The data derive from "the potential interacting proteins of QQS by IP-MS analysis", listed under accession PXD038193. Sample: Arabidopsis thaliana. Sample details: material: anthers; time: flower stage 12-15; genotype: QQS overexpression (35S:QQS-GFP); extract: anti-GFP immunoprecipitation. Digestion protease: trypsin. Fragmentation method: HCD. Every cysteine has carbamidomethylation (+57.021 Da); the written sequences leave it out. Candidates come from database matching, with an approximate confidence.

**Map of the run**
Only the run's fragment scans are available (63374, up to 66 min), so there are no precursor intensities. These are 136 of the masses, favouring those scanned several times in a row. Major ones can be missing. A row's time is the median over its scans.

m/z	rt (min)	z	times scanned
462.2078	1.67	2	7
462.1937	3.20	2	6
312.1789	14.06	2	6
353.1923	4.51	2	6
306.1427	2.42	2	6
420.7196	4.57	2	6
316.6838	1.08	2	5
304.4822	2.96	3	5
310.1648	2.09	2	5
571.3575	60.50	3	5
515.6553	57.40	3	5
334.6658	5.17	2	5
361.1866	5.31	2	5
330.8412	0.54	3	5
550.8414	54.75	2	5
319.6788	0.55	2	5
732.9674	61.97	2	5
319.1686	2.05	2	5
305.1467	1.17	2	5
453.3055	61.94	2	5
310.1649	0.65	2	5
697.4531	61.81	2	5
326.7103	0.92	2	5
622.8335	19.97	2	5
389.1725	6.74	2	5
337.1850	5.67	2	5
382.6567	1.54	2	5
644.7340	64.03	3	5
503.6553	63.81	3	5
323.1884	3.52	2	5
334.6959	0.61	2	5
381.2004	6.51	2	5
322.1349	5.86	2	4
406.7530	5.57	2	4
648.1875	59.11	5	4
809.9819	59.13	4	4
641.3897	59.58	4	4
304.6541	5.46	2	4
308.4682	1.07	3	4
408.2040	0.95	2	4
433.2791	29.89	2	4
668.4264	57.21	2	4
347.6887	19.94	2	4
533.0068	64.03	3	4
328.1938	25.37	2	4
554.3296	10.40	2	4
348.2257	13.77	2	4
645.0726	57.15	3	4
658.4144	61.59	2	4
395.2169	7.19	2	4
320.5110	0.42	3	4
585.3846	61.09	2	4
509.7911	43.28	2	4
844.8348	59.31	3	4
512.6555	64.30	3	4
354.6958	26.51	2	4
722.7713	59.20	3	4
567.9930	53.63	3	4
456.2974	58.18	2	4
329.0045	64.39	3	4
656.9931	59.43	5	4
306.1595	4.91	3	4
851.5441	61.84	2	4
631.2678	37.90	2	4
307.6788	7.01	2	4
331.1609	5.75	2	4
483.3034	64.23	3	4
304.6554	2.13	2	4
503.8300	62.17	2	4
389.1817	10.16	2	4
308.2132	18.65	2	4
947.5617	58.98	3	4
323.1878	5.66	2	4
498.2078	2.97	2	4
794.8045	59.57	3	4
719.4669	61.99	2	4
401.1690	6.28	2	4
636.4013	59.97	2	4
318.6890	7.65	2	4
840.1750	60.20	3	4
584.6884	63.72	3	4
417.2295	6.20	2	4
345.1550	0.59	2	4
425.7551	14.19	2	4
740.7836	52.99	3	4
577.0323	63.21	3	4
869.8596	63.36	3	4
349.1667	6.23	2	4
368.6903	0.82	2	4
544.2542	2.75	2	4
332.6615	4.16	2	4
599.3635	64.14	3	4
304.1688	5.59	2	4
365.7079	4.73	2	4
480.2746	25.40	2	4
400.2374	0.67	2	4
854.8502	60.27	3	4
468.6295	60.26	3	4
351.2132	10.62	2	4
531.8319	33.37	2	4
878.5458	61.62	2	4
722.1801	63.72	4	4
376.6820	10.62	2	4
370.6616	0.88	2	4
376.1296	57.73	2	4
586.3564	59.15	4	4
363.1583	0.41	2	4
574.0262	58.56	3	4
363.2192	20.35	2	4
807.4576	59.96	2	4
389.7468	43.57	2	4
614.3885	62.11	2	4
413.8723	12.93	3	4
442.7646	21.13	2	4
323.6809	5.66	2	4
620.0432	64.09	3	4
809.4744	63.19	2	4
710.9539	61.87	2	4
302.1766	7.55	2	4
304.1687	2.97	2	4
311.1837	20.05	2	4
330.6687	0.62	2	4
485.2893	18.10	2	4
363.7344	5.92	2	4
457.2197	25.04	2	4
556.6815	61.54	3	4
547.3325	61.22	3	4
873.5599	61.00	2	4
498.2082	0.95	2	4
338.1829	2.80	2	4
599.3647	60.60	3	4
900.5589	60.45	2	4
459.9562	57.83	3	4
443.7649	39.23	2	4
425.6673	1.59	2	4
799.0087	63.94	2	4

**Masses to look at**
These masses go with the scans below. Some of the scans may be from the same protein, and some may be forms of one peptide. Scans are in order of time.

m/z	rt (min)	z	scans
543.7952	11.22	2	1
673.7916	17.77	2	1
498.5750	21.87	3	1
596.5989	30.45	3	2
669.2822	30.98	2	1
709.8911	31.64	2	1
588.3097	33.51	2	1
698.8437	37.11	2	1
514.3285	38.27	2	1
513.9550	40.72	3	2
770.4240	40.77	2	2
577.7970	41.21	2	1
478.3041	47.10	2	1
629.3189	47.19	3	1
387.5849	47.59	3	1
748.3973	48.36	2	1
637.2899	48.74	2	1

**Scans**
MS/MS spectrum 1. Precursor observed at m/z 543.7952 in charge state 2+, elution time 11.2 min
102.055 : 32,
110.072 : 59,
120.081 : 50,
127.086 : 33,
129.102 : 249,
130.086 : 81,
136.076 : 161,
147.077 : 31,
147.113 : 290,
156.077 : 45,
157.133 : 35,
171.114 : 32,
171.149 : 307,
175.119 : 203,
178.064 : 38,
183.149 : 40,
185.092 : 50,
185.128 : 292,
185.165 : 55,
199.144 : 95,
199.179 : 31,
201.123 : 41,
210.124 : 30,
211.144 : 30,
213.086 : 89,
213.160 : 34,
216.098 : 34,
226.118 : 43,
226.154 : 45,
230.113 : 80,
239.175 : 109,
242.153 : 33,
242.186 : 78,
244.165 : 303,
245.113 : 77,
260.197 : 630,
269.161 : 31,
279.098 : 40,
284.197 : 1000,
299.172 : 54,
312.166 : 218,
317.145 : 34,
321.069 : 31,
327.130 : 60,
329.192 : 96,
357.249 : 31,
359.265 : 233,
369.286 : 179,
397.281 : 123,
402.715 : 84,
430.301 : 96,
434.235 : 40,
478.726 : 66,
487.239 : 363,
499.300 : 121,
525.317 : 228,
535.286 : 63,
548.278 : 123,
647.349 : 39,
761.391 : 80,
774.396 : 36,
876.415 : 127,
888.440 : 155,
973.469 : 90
Possible peptides:
1. VVNENSSLPK: 0.99
From: Nuclear transport factor 2 (NTF2) family protein with RNA binding (RRM-RBD-RNP motifs) domain-containing protein (At2g03640, F4IT98)
Ion assignments:
* 171.149 = a2
* 244.165 = y2
* 147.113 = y1
* 129.102 = y1-H2O
* 888.440 = y8
* 199.144 = b2
* 130.086 = y1-NH3
* 226.154 = y2-H2O
* 774.396 = y7
* 102.055 = Imm-E
* 357.249 = y3

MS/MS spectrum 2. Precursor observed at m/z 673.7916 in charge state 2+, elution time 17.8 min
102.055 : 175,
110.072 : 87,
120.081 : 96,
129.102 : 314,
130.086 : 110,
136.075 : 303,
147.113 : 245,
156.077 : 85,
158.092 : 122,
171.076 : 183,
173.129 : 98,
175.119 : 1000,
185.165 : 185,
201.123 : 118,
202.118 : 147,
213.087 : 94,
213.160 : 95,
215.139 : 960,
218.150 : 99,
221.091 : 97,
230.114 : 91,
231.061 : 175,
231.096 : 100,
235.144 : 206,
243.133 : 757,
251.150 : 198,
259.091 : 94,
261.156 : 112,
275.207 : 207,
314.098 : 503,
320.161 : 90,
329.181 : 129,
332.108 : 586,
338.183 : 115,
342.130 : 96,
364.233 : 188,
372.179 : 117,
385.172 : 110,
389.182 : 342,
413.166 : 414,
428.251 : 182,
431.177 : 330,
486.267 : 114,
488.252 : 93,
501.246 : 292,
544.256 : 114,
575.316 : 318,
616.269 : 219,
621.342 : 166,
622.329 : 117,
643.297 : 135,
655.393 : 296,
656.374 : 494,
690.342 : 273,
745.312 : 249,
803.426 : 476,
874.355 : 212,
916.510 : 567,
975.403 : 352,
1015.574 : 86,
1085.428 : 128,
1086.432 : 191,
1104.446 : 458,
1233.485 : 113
Possible peptides:
1. LEETEEDYYR: 0.99
From: Uncharacterized protein (AXX17_At3g56830, A0A178VJL9)
Ion assignments:
* 175.119 = y1
* 215.139 = a2
* 243.133 = b2
* 1104.446 = y8
* 975.403 = y7
* 136.075 = Imm-Y
* 501.246 = y3
* 745.312 = y5
* 616.269 = y4
* 874.355 = y6
* 1086.432 = y8-H2O
* 102.055 = Imm-E
* 158.092 = y1-NH3
* 372.179 = b3
* 338.183 = y2
* 1233.485 = y9

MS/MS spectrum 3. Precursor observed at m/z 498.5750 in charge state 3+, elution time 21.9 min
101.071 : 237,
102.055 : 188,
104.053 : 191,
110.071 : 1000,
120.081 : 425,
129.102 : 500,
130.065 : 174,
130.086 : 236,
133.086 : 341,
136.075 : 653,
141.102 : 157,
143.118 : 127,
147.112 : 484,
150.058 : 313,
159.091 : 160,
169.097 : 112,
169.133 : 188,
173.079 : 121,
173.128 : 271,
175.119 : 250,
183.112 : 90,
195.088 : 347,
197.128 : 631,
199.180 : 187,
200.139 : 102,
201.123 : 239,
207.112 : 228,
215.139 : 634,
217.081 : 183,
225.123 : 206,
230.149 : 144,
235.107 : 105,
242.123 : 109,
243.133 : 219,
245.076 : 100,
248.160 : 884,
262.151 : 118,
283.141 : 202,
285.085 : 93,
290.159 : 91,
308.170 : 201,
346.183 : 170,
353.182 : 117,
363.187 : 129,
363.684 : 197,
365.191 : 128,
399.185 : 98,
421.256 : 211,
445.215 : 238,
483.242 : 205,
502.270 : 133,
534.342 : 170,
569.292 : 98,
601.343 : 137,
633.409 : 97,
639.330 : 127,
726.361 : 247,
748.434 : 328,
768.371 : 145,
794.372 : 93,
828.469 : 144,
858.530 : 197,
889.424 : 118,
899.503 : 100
Possible peptides:
1. ELQSFYSGVHGNR: 0.99
From: DDB1- and CUL4-associated factor homolog 1 (DCAF1, Q9M086)
Ion assignments:
* 110.071 = Imm-H
* 136.075 = Imm-Y
* 215.139 = a2
* 120.081 = Imm-F
* 175.119 = y1
* 726.361 = y7
* 445.215 = y8++
* 101.071 = Imm-Q
* 243.133 = b2
* 225.123 = b2-H2O
* 483.242 = y4
* 283.141 = y5-NH3++
* 363.684 = y7++
* 102.055 = a1
* 346.183 = y3
* 639.330 = y6
* 889.424 = y8
* 353.182 = b3-H2O
* 242.123 = y4++

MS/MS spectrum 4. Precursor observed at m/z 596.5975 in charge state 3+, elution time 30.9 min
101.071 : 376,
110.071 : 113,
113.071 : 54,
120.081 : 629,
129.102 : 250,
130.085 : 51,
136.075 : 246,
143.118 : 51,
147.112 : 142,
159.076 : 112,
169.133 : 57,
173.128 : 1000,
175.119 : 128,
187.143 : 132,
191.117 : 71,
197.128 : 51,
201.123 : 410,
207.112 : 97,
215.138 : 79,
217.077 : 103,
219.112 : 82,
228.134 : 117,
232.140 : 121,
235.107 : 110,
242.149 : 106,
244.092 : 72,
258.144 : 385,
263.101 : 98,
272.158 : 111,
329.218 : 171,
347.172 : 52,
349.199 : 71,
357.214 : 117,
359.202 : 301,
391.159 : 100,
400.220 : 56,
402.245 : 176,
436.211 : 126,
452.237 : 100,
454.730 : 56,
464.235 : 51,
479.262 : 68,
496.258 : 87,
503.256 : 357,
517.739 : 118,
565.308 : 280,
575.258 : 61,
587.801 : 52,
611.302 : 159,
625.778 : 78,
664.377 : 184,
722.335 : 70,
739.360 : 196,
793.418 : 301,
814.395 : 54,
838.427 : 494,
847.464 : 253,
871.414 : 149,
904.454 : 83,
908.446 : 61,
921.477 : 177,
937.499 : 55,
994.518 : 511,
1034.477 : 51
Possible peptides:
1. FDQFTDYGGGGFHPSR: 0.99
From: DDB1- and CUL4-associated factor homolog 1 (DCAF1, Q9M086)
Ion assignments:
* 120.081 = Imm-F
* 101.071 = Imm-Q
* 359.202 = y3
* 136.075 = Imm-Y
* 739.360 = y7-H2O
* 871.414 = y9
* 175.119 = y1
* 436.211 = y9++
* 517.739 = y10++
* 110.071 = Imm-H
* 235.107 = a2
* 391.159 = b3
* 263.101 = b2
* 496.258 = y4
* 625.778 = y12++
* 575.258 = y11++
* 814.395 = y8
* 1034.477 = y10

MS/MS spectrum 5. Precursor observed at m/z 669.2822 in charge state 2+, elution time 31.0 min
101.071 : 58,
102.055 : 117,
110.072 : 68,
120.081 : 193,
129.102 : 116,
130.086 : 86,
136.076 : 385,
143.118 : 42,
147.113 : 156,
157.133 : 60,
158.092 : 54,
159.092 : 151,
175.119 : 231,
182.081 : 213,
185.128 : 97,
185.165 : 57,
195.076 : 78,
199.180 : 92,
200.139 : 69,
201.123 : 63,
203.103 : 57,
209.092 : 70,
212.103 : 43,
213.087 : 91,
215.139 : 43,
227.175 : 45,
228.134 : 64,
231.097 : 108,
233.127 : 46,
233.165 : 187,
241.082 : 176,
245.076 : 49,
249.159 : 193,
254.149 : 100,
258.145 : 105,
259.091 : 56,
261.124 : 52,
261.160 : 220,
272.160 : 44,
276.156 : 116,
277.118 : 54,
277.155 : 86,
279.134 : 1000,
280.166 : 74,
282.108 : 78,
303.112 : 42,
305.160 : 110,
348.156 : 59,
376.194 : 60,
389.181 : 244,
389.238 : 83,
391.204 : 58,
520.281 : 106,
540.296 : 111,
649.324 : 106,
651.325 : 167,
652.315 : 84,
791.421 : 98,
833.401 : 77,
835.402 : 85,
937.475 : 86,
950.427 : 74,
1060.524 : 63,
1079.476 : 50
Possible peptides:
1. EEEDWEMIEK: 0.99
From: Probable NADH dehydrogenase [ubiquinone] 1 alpha subcomplex subunit 5, mitochondrial (At5g52840, Q9FLX7)
Ion assignments:
* 241.082 = b2-H2O
* 147.113 = y1
* 159.092 = Imm-W
* 102.055 = a1
* 129.102 = y1-H2O
* 276.156 = y2
* 231.097 = a2
* 520.281 = y4
* 649.324 = y5
* 258.145 = y2-H2O
* 130.086 = y1-NH3
* 835.402 = y6
* 389.238 = y3
* 950.427 = y7
* 259.091 = b2
* 1079.476 = y8

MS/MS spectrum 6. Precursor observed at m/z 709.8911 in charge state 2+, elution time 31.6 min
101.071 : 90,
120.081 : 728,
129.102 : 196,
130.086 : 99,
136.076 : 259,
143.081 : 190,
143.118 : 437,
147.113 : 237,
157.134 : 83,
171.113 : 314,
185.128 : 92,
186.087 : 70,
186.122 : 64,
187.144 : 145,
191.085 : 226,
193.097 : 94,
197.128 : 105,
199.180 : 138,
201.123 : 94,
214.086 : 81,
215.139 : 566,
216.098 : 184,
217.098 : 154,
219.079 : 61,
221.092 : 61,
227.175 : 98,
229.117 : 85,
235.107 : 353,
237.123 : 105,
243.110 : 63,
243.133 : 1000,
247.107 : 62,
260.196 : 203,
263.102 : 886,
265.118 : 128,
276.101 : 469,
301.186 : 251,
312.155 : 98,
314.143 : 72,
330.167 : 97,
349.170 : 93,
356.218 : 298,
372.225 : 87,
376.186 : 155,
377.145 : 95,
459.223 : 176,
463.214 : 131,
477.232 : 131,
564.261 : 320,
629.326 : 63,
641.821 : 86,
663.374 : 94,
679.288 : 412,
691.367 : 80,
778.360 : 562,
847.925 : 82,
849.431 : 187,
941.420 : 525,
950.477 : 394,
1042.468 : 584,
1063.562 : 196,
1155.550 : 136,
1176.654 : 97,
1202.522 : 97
Possible peptides:
1. IEILTADSQSTLK: 0.99
From: Nuclear transport factor 2 (NTF2) family protein with RNA binding (RRM-RBD-RNP motifs) domain-containing protein (At2g03640, F4IT98)
Ion assignments:
* 243.133 = b2
* 215.139 = a2
* 950.477 = y9
* 356.218 = b3
* 147.113 = y1
* 260.196 = y2
* 1063.562 = y10
* 129.102 = y1-H2O
* 849.431 = y8
* 130.086 = y1-NH3
* 1176.654 = y11
* 101.071 = Imm-Q
Apparently also in the isolation window: FDITYVDTNSDK [z=2] - b2 263.102, y3 349.170, b3 376.186, y4 463.214, b4 477.232, y5 564.261, y6 679.288, y7 778.360, y8 941.420, y9 1042.468, y10 1155.550

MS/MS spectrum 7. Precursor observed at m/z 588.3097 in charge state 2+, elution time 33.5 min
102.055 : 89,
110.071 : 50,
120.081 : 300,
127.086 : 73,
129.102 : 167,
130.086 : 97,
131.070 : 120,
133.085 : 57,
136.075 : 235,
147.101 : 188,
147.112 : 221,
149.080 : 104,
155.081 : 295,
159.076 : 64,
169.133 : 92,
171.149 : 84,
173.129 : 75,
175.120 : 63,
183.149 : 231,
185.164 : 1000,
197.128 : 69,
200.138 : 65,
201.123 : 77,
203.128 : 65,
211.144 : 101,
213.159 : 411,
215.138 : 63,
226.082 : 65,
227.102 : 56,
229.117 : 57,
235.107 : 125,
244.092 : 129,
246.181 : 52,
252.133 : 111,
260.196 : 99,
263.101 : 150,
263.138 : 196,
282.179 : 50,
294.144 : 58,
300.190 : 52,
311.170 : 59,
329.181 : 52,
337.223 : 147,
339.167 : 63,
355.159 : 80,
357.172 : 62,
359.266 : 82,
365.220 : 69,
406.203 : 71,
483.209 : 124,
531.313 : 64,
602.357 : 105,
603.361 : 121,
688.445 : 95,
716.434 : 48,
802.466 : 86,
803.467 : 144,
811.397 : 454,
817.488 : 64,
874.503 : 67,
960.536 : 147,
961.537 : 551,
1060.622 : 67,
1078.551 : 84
Possible peptides:
1. PGPLPEQFYK: 0.98
From: Probable NADH dehydrogenase [ubiquinone] 1 alpha subcomplex subunit 5, mitochondrial (At5g52840, Q9FLX7)
Ion assignments:
* 811.397 = y6
* 120.081 = Imm-F
* 155.081 = b2
* 136.075 = Imm-Y
* 147.112 = y1
* 129.102 = y1-H2O
* 337.223 = a4
* 252.133 = b3
* 130.086 = y1-NH3
* 102.055 = Imm-E
* 1078.551 = y9
* 355.159 = internal PEQ
* 127.086 = a2
* 406.203 = y6++
* 365.220 = b4

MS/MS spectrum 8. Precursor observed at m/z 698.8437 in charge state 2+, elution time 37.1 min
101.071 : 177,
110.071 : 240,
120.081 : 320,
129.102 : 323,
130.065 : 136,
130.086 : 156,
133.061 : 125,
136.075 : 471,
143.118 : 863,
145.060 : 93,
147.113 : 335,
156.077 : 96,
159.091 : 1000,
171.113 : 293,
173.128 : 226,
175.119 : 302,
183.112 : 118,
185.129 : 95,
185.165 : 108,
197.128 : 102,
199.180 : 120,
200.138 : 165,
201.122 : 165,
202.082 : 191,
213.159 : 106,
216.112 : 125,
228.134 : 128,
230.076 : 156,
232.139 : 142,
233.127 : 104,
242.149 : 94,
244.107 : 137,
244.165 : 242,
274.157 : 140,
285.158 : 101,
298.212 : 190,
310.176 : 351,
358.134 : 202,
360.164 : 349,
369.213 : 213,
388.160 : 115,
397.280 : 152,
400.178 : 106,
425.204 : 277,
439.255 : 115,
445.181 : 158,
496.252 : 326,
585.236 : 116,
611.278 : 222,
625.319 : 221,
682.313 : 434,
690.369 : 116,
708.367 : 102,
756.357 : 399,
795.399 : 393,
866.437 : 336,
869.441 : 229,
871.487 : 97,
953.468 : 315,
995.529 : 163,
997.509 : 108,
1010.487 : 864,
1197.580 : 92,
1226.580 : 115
Possible peptides:
1. GINDQIMSIDYK: 0.99
From: Nuclear transport factor 2 (NTF2) family protein with RNA binding (RRM-RBD-RNP motifs) domain-containing protein (At2g03640, F4IT98)
Ion assignments:
* 143.118 = a2
* 136.075 = Imm-Y
* 756.357 = y6
* 310.176 = y2
* 147.113 = y1
* 129.102 = y1-H2O
* 171.113 = b2
* 425.204 = y3
* 869.441 = y7
* 625.319 = y5
* 358.134 = internal NDQ
* 101.071 = Imm-Q
* 130.086 = y1-NH3
* 1226.580 = y10
* 997.509 = y8
* 400.178 = b4
* 285.158 = b3
Apparently also in the isolation window: SGGWGSALADAYSR [z=2] - b2 145.060, y1 175.119, b3 202.082, b4 388.160, b5 445.181, y4 496.252, y5 611.278, y6 682.313, y7 795.399, y8 866.437, y9 953.468, y10 1010.487

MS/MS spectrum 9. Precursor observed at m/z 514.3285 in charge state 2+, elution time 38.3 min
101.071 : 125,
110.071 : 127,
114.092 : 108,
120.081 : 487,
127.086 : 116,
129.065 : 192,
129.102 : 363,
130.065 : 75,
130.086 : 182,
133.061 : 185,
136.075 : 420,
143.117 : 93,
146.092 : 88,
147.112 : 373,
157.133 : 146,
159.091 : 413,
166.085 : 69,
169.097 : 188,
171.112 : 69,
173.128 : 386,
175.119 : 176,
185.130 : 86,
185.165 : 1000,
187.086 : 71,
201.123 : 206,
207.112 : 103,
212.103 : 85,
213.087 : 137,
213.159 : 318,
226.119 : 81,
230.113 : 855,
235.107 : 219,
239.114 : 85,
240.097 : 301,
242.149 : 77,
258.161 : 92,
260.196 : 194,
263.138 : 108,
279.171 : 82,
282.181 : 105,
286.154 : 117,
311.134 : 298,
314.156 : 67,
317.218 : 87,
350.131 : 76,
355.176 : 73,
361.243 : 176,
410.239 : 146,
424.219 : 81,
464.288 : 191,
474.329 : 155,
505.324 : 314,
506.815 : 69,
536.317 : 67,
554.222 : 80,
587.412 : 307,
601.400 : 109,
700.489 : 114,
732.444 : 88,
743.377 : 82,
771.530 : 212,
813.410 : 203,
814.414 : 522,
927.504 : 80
Possible peptides:
1. QQAILLTLK: 0.99
From: AUGMIN subunit 3 (AUG3, Q0WQE7)
Ion assignments:
* 147.112 = y1
* 129.102 = y1-H2O
* 505.324 = parent-H2O++
* 587.412 = y5
* 240.097 = b2-NH3
* 311.134 = b3-NH3
* 771.530 = y7
* 260.196 = y2
* 130.086 = y1-NH3
* 361.243 = y3
* 474.329 = y4
* 101.071 = a1
* 700.489 = y6
* 239.114 = b2-H2O
* 424.219 = b4-NH3
* 536.317 = b5-H2O

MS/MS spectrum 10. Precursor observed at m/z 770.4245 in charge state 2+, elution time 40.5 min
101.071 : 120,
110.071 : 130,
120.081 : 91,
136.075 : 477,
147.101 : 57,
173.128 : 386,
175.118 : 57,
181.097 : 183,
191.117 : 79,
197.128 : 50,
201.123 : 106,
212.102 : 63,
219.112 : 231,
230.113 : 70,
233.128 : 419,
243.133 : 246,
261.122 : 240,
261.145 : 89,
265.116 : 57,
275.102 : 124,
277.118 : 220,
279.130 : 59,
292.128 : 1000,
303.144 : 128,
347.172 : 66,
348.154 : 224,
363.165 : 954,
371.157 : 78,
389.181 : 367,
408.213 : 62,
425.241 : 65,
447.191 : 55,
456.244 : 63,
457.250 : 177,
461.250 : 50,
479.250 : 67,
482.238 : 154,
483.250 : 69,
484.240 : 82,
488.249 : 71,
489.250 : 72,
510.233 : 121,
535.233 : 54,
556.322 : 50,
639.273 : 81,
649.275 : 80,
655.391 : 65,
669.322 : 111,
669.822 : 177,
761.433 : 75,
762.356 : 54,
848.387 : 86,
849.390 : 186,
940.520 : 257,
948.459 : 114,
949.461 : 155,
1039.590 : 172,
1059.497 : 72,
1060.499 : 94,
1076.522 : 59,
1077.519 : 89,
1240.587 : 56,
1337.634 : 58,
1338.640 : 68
Possible peptides:
1. QTTGIVGLDVVPNAR: 0.90
From: Probable NADH dehydrogenase [ubiquinone] 1 alpha subcomplex subunit 5, mitochondrial (At5g52840, Q9FLX7)
Ion assignments:
* 940.520 = y9
* 457.250 = y4
* 1039.590 = y10
* 101.071 = a1
* 484.240 = b5-NH3
* 371.157 = b4-NH3
* 761.433 = parent-H2O++
* 230.113 = b2
* 483.250 = b5-H2O
* 655.391 = y6
* 212.102 = b2-H2O
* 175.118 = y1
* 556.322 = y5

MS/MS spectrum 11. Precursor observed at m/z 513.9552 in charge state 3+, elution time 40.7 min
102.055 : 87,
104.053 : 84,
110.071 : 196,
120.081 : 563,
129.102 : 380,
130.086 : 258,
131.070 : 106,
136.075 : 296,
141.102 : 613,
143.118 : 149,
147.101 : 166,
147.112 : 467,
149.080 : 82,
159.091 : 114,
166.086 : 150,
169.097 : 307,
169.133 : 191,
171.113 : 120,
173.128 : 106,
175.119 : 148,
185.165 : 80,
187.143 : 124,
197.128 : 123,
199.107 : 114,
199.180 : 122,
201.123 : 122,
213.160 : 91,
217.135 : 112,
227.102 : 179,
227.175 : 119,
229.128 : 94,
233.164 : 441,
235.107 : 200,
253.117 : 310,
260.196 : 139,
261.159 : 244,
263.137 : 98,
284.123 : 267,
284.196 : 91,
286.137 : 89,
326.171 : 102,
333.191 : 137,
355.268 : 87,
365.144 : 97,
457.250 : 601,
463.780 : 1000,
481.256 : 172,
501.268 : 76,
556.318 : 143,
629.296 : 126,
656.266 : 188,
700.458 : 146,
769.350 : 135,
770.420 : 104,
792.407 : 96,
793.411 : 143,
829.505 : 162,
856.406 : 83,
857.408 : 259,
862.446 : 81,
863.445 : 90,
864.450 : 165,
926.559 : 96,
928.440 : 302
The same neutral mass as scan 10, at another charge and at about the same time. Shared peaks include scan 10's y1, y4 and y5.
Possible peptides:
1. QTTGIVGLDVVPNAR: 0.90
From: Probable NADH dehydrogenase [ubiquinone] 1 alpha subcomplex subunit 5, mitochondrial (At5g52840, Q9FLX7)
Ion assignments:
* 457.250 = y4
* 175.119 = y1
* 556.318 = y5
* 770.420 = y7
* 229.128 = y4++
* 501.268 = b5
Apparently also in the isolation window: VPEVIEVLK [z=2] - y1 147.112, b2 197.128, y2 260.196, b3 326.171, y6 700.458, y7 829.505, y8 926.559

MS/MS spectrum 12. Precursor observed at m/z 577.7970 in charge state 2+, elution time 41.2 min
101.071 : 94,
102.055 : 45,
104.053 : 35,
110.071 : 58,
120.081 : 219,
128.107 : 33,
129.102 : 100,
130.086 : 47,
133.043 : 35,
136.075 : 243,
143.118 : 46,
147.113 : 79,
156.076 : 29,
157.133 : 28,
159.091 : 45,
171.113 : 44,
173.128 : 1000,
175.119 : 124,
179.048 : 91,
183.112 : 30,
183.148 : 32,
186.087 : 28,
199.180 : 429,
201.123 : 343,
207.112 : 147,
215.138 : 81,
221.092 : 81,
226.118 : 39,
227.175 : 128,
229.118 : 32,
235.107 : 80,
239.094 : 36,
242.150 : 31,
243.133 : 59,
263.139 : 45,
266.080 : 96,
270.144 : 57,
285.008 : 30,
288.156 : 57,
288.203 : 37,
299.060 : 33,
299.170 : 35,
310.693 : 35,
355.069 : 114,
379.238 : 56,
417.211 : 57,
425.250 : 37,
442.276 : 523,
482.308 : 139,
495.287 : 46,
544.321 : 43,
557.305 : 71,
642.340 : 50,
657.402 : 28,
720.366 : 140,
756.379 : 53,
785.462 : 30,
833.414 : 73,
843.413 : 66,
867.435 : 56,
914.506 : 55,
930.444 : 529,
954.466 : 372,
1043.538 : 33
Possible peptides:
1. TVSFYDPLGR: 0.99
From: Uncharacterized protein F17O14.25 (F17O14.25, Q9C9Y2)
Ion assignments:
* 173.128 = a2
* 442.276 = y4
* 954.466 = y8
* 201.123 = b2
* 136.075 = Imm-Y
* 120.081 = Imm-F
* 207.112 = internal SF-CO
* 720.366 = y6
* 175.119 = y1
* 235.107 = internal SF
* 557.305 = y5
* 288.156 = b3
* 417.211 = b4-H2O
* 270.144 = b3-H2O
* 867.435 = y7
* 143.118 = internal LG-CO
* 171.113 = internal LG
* 425.250 = y4-NH3
* 183.112 = b2-H2O

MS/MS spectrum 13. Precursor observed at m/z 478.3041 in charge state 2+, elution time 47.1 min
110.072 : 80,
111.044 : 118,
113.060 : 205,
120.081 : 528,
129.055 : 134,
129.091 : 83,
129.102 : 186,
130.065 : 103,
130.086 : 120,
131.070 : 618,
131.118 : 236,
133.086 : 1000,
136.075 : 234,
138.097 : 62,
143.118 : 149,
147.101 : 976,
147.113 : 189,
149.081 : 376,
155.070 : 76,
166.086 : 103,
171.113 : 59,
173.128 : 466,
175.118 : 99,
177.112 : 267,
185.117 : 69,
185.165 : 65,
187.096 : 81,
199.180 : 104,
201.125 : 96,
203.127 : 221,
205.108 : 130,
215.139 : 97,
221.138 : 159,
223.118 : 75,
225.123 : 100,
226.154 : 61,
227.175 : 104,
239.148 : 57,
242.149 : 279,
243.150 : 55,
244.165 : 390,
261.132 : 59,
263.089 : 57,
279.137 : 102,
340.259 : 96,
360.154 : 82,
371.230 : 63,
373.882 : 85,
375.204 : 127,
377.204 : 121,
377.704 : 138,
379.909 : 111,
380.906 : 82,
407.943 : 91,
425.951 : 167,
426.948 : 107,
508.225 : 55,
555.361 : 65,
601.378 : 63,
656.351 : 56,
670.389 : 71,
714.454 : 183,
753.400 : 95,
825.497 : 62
Possible peptides:
1. LQLLLMPK: 0.90
From: Ubiquitin carboxyl-terminal hydrolase 5 (UBP5, O22207)
Ion assignments:
* 244.165 = y2
* 242.149 = b2
* 147.113 = y1
* 129.102 = y1-H2O
* 714.454 = y6
* 375.204 = y3
* 130.086 = y1-NH3
* 225.123 = b2-NH3
* 601.378 = y5
* 825.497 = y7-NH3
* 226.154 = y2-H2O

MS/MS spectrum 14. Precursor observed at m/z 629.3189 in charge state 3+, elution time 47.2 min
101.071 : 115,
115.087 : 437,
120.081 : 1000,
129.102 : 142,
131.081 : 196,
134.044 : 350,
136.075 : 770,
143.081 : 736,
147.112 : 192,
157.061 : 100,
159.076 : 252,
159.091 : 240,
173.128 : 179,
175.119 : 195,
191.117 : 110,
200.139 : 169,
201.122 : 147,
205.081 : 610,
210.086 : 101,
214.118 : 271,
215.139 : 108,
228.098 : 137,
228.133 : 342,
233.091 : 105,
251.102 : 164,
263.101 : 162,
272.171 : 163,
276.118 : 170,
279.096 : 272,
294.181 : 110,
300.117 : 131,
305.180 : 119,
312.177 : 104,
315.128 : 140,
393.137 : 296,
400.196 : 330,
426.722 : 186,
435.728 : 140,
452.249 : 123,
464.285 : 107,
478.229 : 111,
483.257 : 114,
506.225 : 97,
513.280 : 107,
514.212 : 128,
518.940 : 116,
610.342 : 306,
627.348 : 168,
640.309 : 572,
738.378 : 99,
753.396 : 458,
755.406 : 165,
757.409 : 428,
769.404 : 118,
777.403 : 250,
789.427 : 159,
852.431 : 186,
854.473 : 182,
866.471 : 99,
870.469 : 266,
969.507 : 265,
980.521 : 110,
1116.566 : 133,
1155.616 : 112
Possible peptides:
1. ASSSPSDVDGLIFGQIHR: 0.90
From: Uncharacterized protein F17O14.25 (F17O14.25, Q9C9Y2)
Ion assignments:
* 120.081 = Imm-F
* 757.409 = y6
* 610.342 = y5
* 159.076 = b2
* 777.403 = y14++
* 131.081 = a2
* 175.119 = y1
* 315.128 = b4-H2O
* 228.098 = b3-H2O
* 300.117 = internal PSD
* 514.212 = internal PSDVD
* 101.071 = Imm-Q
* 1155.616 = y10
* 312.177 = y2
Apparently also in the isolation window: AAFDVQYGLFK [z=2] - b2 143.081, y1 147.112, y2 294.181, y4 464.285, y5 627.348, y6 755.406, y7 854.473, y8 969.507, y9 1116.566

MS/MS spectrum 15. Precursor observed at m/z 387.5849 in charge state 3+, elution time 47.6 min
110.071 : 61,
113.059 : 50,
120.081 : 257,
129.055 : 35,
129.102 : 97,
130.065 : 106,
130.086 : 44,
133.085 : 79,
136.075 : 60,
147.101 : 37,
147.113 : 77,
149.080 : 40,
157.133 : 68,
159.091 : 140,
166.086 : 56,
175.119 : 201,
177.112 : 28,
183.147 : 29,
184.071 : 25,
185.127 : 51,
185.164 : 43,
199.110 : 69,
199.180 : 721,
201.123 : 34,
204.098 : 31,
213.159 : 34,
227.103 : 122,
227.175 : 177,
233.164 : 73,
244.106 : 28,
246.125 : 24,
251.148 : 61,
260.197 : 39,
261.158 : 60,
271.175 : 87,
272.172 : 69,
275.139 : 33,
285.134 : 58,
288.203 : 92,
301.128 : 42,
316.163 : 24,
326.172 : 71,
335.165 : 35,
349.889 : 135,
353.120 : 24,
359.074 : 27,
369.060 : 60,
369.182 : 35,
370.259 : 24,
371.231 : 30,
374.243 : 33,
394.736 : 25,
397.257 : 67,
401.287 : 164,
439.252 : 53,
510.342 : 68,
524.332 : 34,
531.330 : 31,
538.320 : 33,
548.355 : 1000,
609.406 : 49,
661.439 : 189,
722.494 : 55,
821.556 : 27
Possible peptides:
1. LPEVLVIHLK: 0.90
2. ILTITAFLLR: 0.05
From: Ubiquitin carboxyl-terminal hydrolase 5 (UBP5, O22207)
Ion assignments (top candidate):
* 349.889 = y9+++
* 129.102 = y1-H2O
* 147.113 = y1
* 510.342 = y4
* 397.257 = y3
* 110.071 = Imm-H
* 722.494 = y6
* 439.252 = b4
* 609.406 = y5
* 130.086 = y1-NH3
* 260.197 = y2
* 524.332 = y9++
* 183.147 = a2
* 821.556 = y7

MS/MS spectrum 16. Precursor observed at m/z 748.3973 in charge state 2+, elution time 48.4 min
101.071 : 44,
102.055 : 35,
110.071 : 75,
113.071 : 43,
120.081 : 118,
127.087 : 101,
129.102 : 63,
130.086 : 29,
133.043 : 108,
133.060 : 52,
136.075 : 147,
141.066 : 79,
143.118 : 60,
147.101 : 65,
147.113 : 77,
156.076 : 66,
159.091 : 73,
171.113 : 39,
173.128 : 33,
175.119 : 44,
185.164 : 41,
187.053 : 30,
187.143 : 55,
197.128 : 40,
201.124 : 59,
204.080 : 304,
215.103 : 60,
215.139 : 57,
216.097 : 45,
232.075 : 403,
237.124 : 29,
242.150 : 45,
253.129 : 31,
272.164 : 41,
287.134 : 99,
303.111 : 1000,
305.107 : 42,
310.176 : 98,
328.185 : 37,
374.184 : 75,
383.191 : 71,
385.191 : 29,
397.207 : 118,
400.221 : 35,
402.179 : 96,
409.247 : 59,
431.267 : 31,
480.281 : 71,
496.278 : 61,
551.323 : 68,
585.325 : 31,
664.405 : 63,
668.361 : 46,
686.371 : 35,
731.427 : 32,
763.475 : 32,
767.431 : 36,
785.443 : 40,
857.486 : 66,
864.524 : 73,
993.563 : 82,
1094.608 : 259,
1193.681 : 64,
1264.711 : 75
Possible peptides:
1. CAAVTETVLAAVYK: 0.99
From: Fructose-bisphosphate aldolase 5, cytosolic (FBA5, O65581)
Ion assignments:
* 303.111 = b3
* 232.075 = b2
* 204.080 = a2
* 1094.608 = y10
* 136.075 = Imm-Y
* 133.043 = a1
* 310.176 = y2
* 402.179 = b4
* 993.563 = y9
* 147.113 = y1
* 1264.711 = y12
* 374.184 = a4
* 864.524 = y8
* 480.281 = y4
* 551.323 = y5
* 1193.681 = y11
* 129.102 = y1-H2O
* 664.405 = y6
* 143.118 = internal AV-CO
* 201.124 = internal VT
* 409.247 = y3
* 242.150 = internal AAV
* 171.113 = internal AV
* 102.055 = Imm-E
* 173.128 = internal VT-CO
* 763.475 = y7
* 130.086 = y1-NH3

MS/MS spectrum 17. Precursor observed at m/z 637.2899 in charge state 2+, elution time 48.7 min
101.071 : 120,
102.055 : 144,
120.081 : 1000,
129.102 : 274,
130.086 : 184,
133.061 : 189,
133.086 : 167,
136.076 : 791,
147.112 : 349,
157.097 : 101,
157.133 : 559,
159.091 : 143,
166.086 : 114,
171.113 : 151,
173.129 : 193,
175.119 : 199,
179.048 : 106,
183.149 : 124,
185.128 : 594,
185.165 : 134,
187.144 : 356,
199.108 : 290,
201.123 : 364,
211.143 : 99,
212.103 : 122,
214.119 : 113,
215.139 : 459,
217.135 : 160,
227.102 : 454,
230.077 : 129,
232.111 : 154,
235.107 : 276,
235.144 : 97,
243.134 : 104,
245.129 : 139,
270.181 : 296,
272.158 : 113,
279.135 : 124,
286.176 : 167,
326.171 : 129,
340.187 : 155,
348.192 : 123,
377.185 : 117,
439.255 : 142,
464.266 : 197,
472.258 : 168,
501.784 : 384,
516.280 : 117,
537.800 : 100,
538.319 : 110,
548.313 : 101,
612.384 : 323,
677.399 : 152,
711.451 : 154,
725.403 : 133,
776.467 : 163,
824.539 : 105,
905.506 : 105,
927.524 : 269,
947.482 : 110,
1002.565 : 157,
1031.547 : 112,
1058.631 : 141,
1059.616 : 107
Possible peptides:
1. DGGFEEIFMTK: 0.60
From: Nucleolar protein (At1g63810, Q0WVM5), if the peptide is right
Ion assignments:
* 120.081 = Imm-F
* 147.112 = y1
* 129.102 = y1-H2O
* 130.086 = y1-NH3
* 102.055 = Imm-E
* 230.077 = b3

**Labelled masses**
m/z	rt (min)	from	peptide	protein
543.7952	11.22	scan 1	VVNENSSLPK	Nuclear transport factor 2 (NTF2) family protein with RNA binding (RRM-RBD-RNP motifs) domain-containing protein (F4IT98)
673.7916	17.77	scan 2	LEETEEDYYR	Uncharacterized protein (A0A178VJL9)
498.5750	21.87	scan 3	ELQSFYSGVHGNR	DCAF1
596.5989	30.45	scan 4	FDQFTDYGGGGFHPSR	DCAF1
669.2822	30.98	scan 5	EEEDWEMIEK	At5g52840
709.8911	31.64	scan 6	IEILTADSQSTLK	Nuclear transport factor 2 (NTF2) family protein with RNA binding (RRM-RBD-RNP motifs) domain-containing protein (F4IT98)
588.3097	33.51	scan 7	PGPLPEQFYK	At5g52840
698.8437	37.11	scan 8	GINDQIMSIDYK	Nuclear transport factor 2 (NTF2) family protein with RNA binding (RRM-RBD-RNP motifs) domain-containing protein (F4IT98)
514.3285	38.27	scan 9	QQAILLTLK	AUG3
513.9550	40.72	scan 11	QTTGIVGLDVVPNAR	At5g52840
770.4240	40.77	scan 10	QTTGIVGLDVVPNAR	At5g52840
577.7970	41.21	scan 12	TVSFYDPLGR	F17O14.25
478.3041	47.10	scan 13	LQLLLMPK	UBP5
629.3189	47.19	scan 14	ASSSPSDVDGLIFGQIHR	F17O14.25
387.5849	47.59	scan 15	LPEVLVIHLK	UBP5
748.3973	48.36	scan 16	CAAVTETVLAAVYK	FBA5
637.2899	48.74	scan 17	DGGFEEIFMTK (uncertain)	Nucleolar protein (Q0WVM5), if the peptide is right

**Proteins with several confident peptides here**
- Scans 1, 6 and 8: 3 peptides of Nuclear transport factor 2 (NTF2) family protein with RNA binding (RRM-RBD-RNP motifs) domain-containing protein (At2g03640, F4IT98). These scans cover residues 61-72, 76-88 and 194-203 of its 453 residues.
- Scans 3 and 4: 2 peptides of DDB1- and CUL4-associated factor homolog 1 (DCAF1, Q9M086). These scans cover residues 1434-1446 and 1632-1647 of its 1883 residues.
- Scans 5, 7, 10 and 11: 3 peptides of Probable NADH dehydrogenase [ubiquinone] 1 alpha subcomplex subunit 5, mitochondrial (At5g52840, Q9FLX7). These scans cover residues 16-30, 70-79 and 135-144 of its 169 residues.
- Scans 12 and 14: 2 peptides of Uncharacterized protein F17O14.25 (F17O14.25, Q9C9Y2). These scans cover residues 23-40 and 77-86 of its 378 residues.
- Scans 13 and 15: 2 peptides of Ubiquitin carboxyl-terminal hydrolase 5 (UBP5, O22207). These scans cover residues 162-169 and 809-818 of its 924 residues.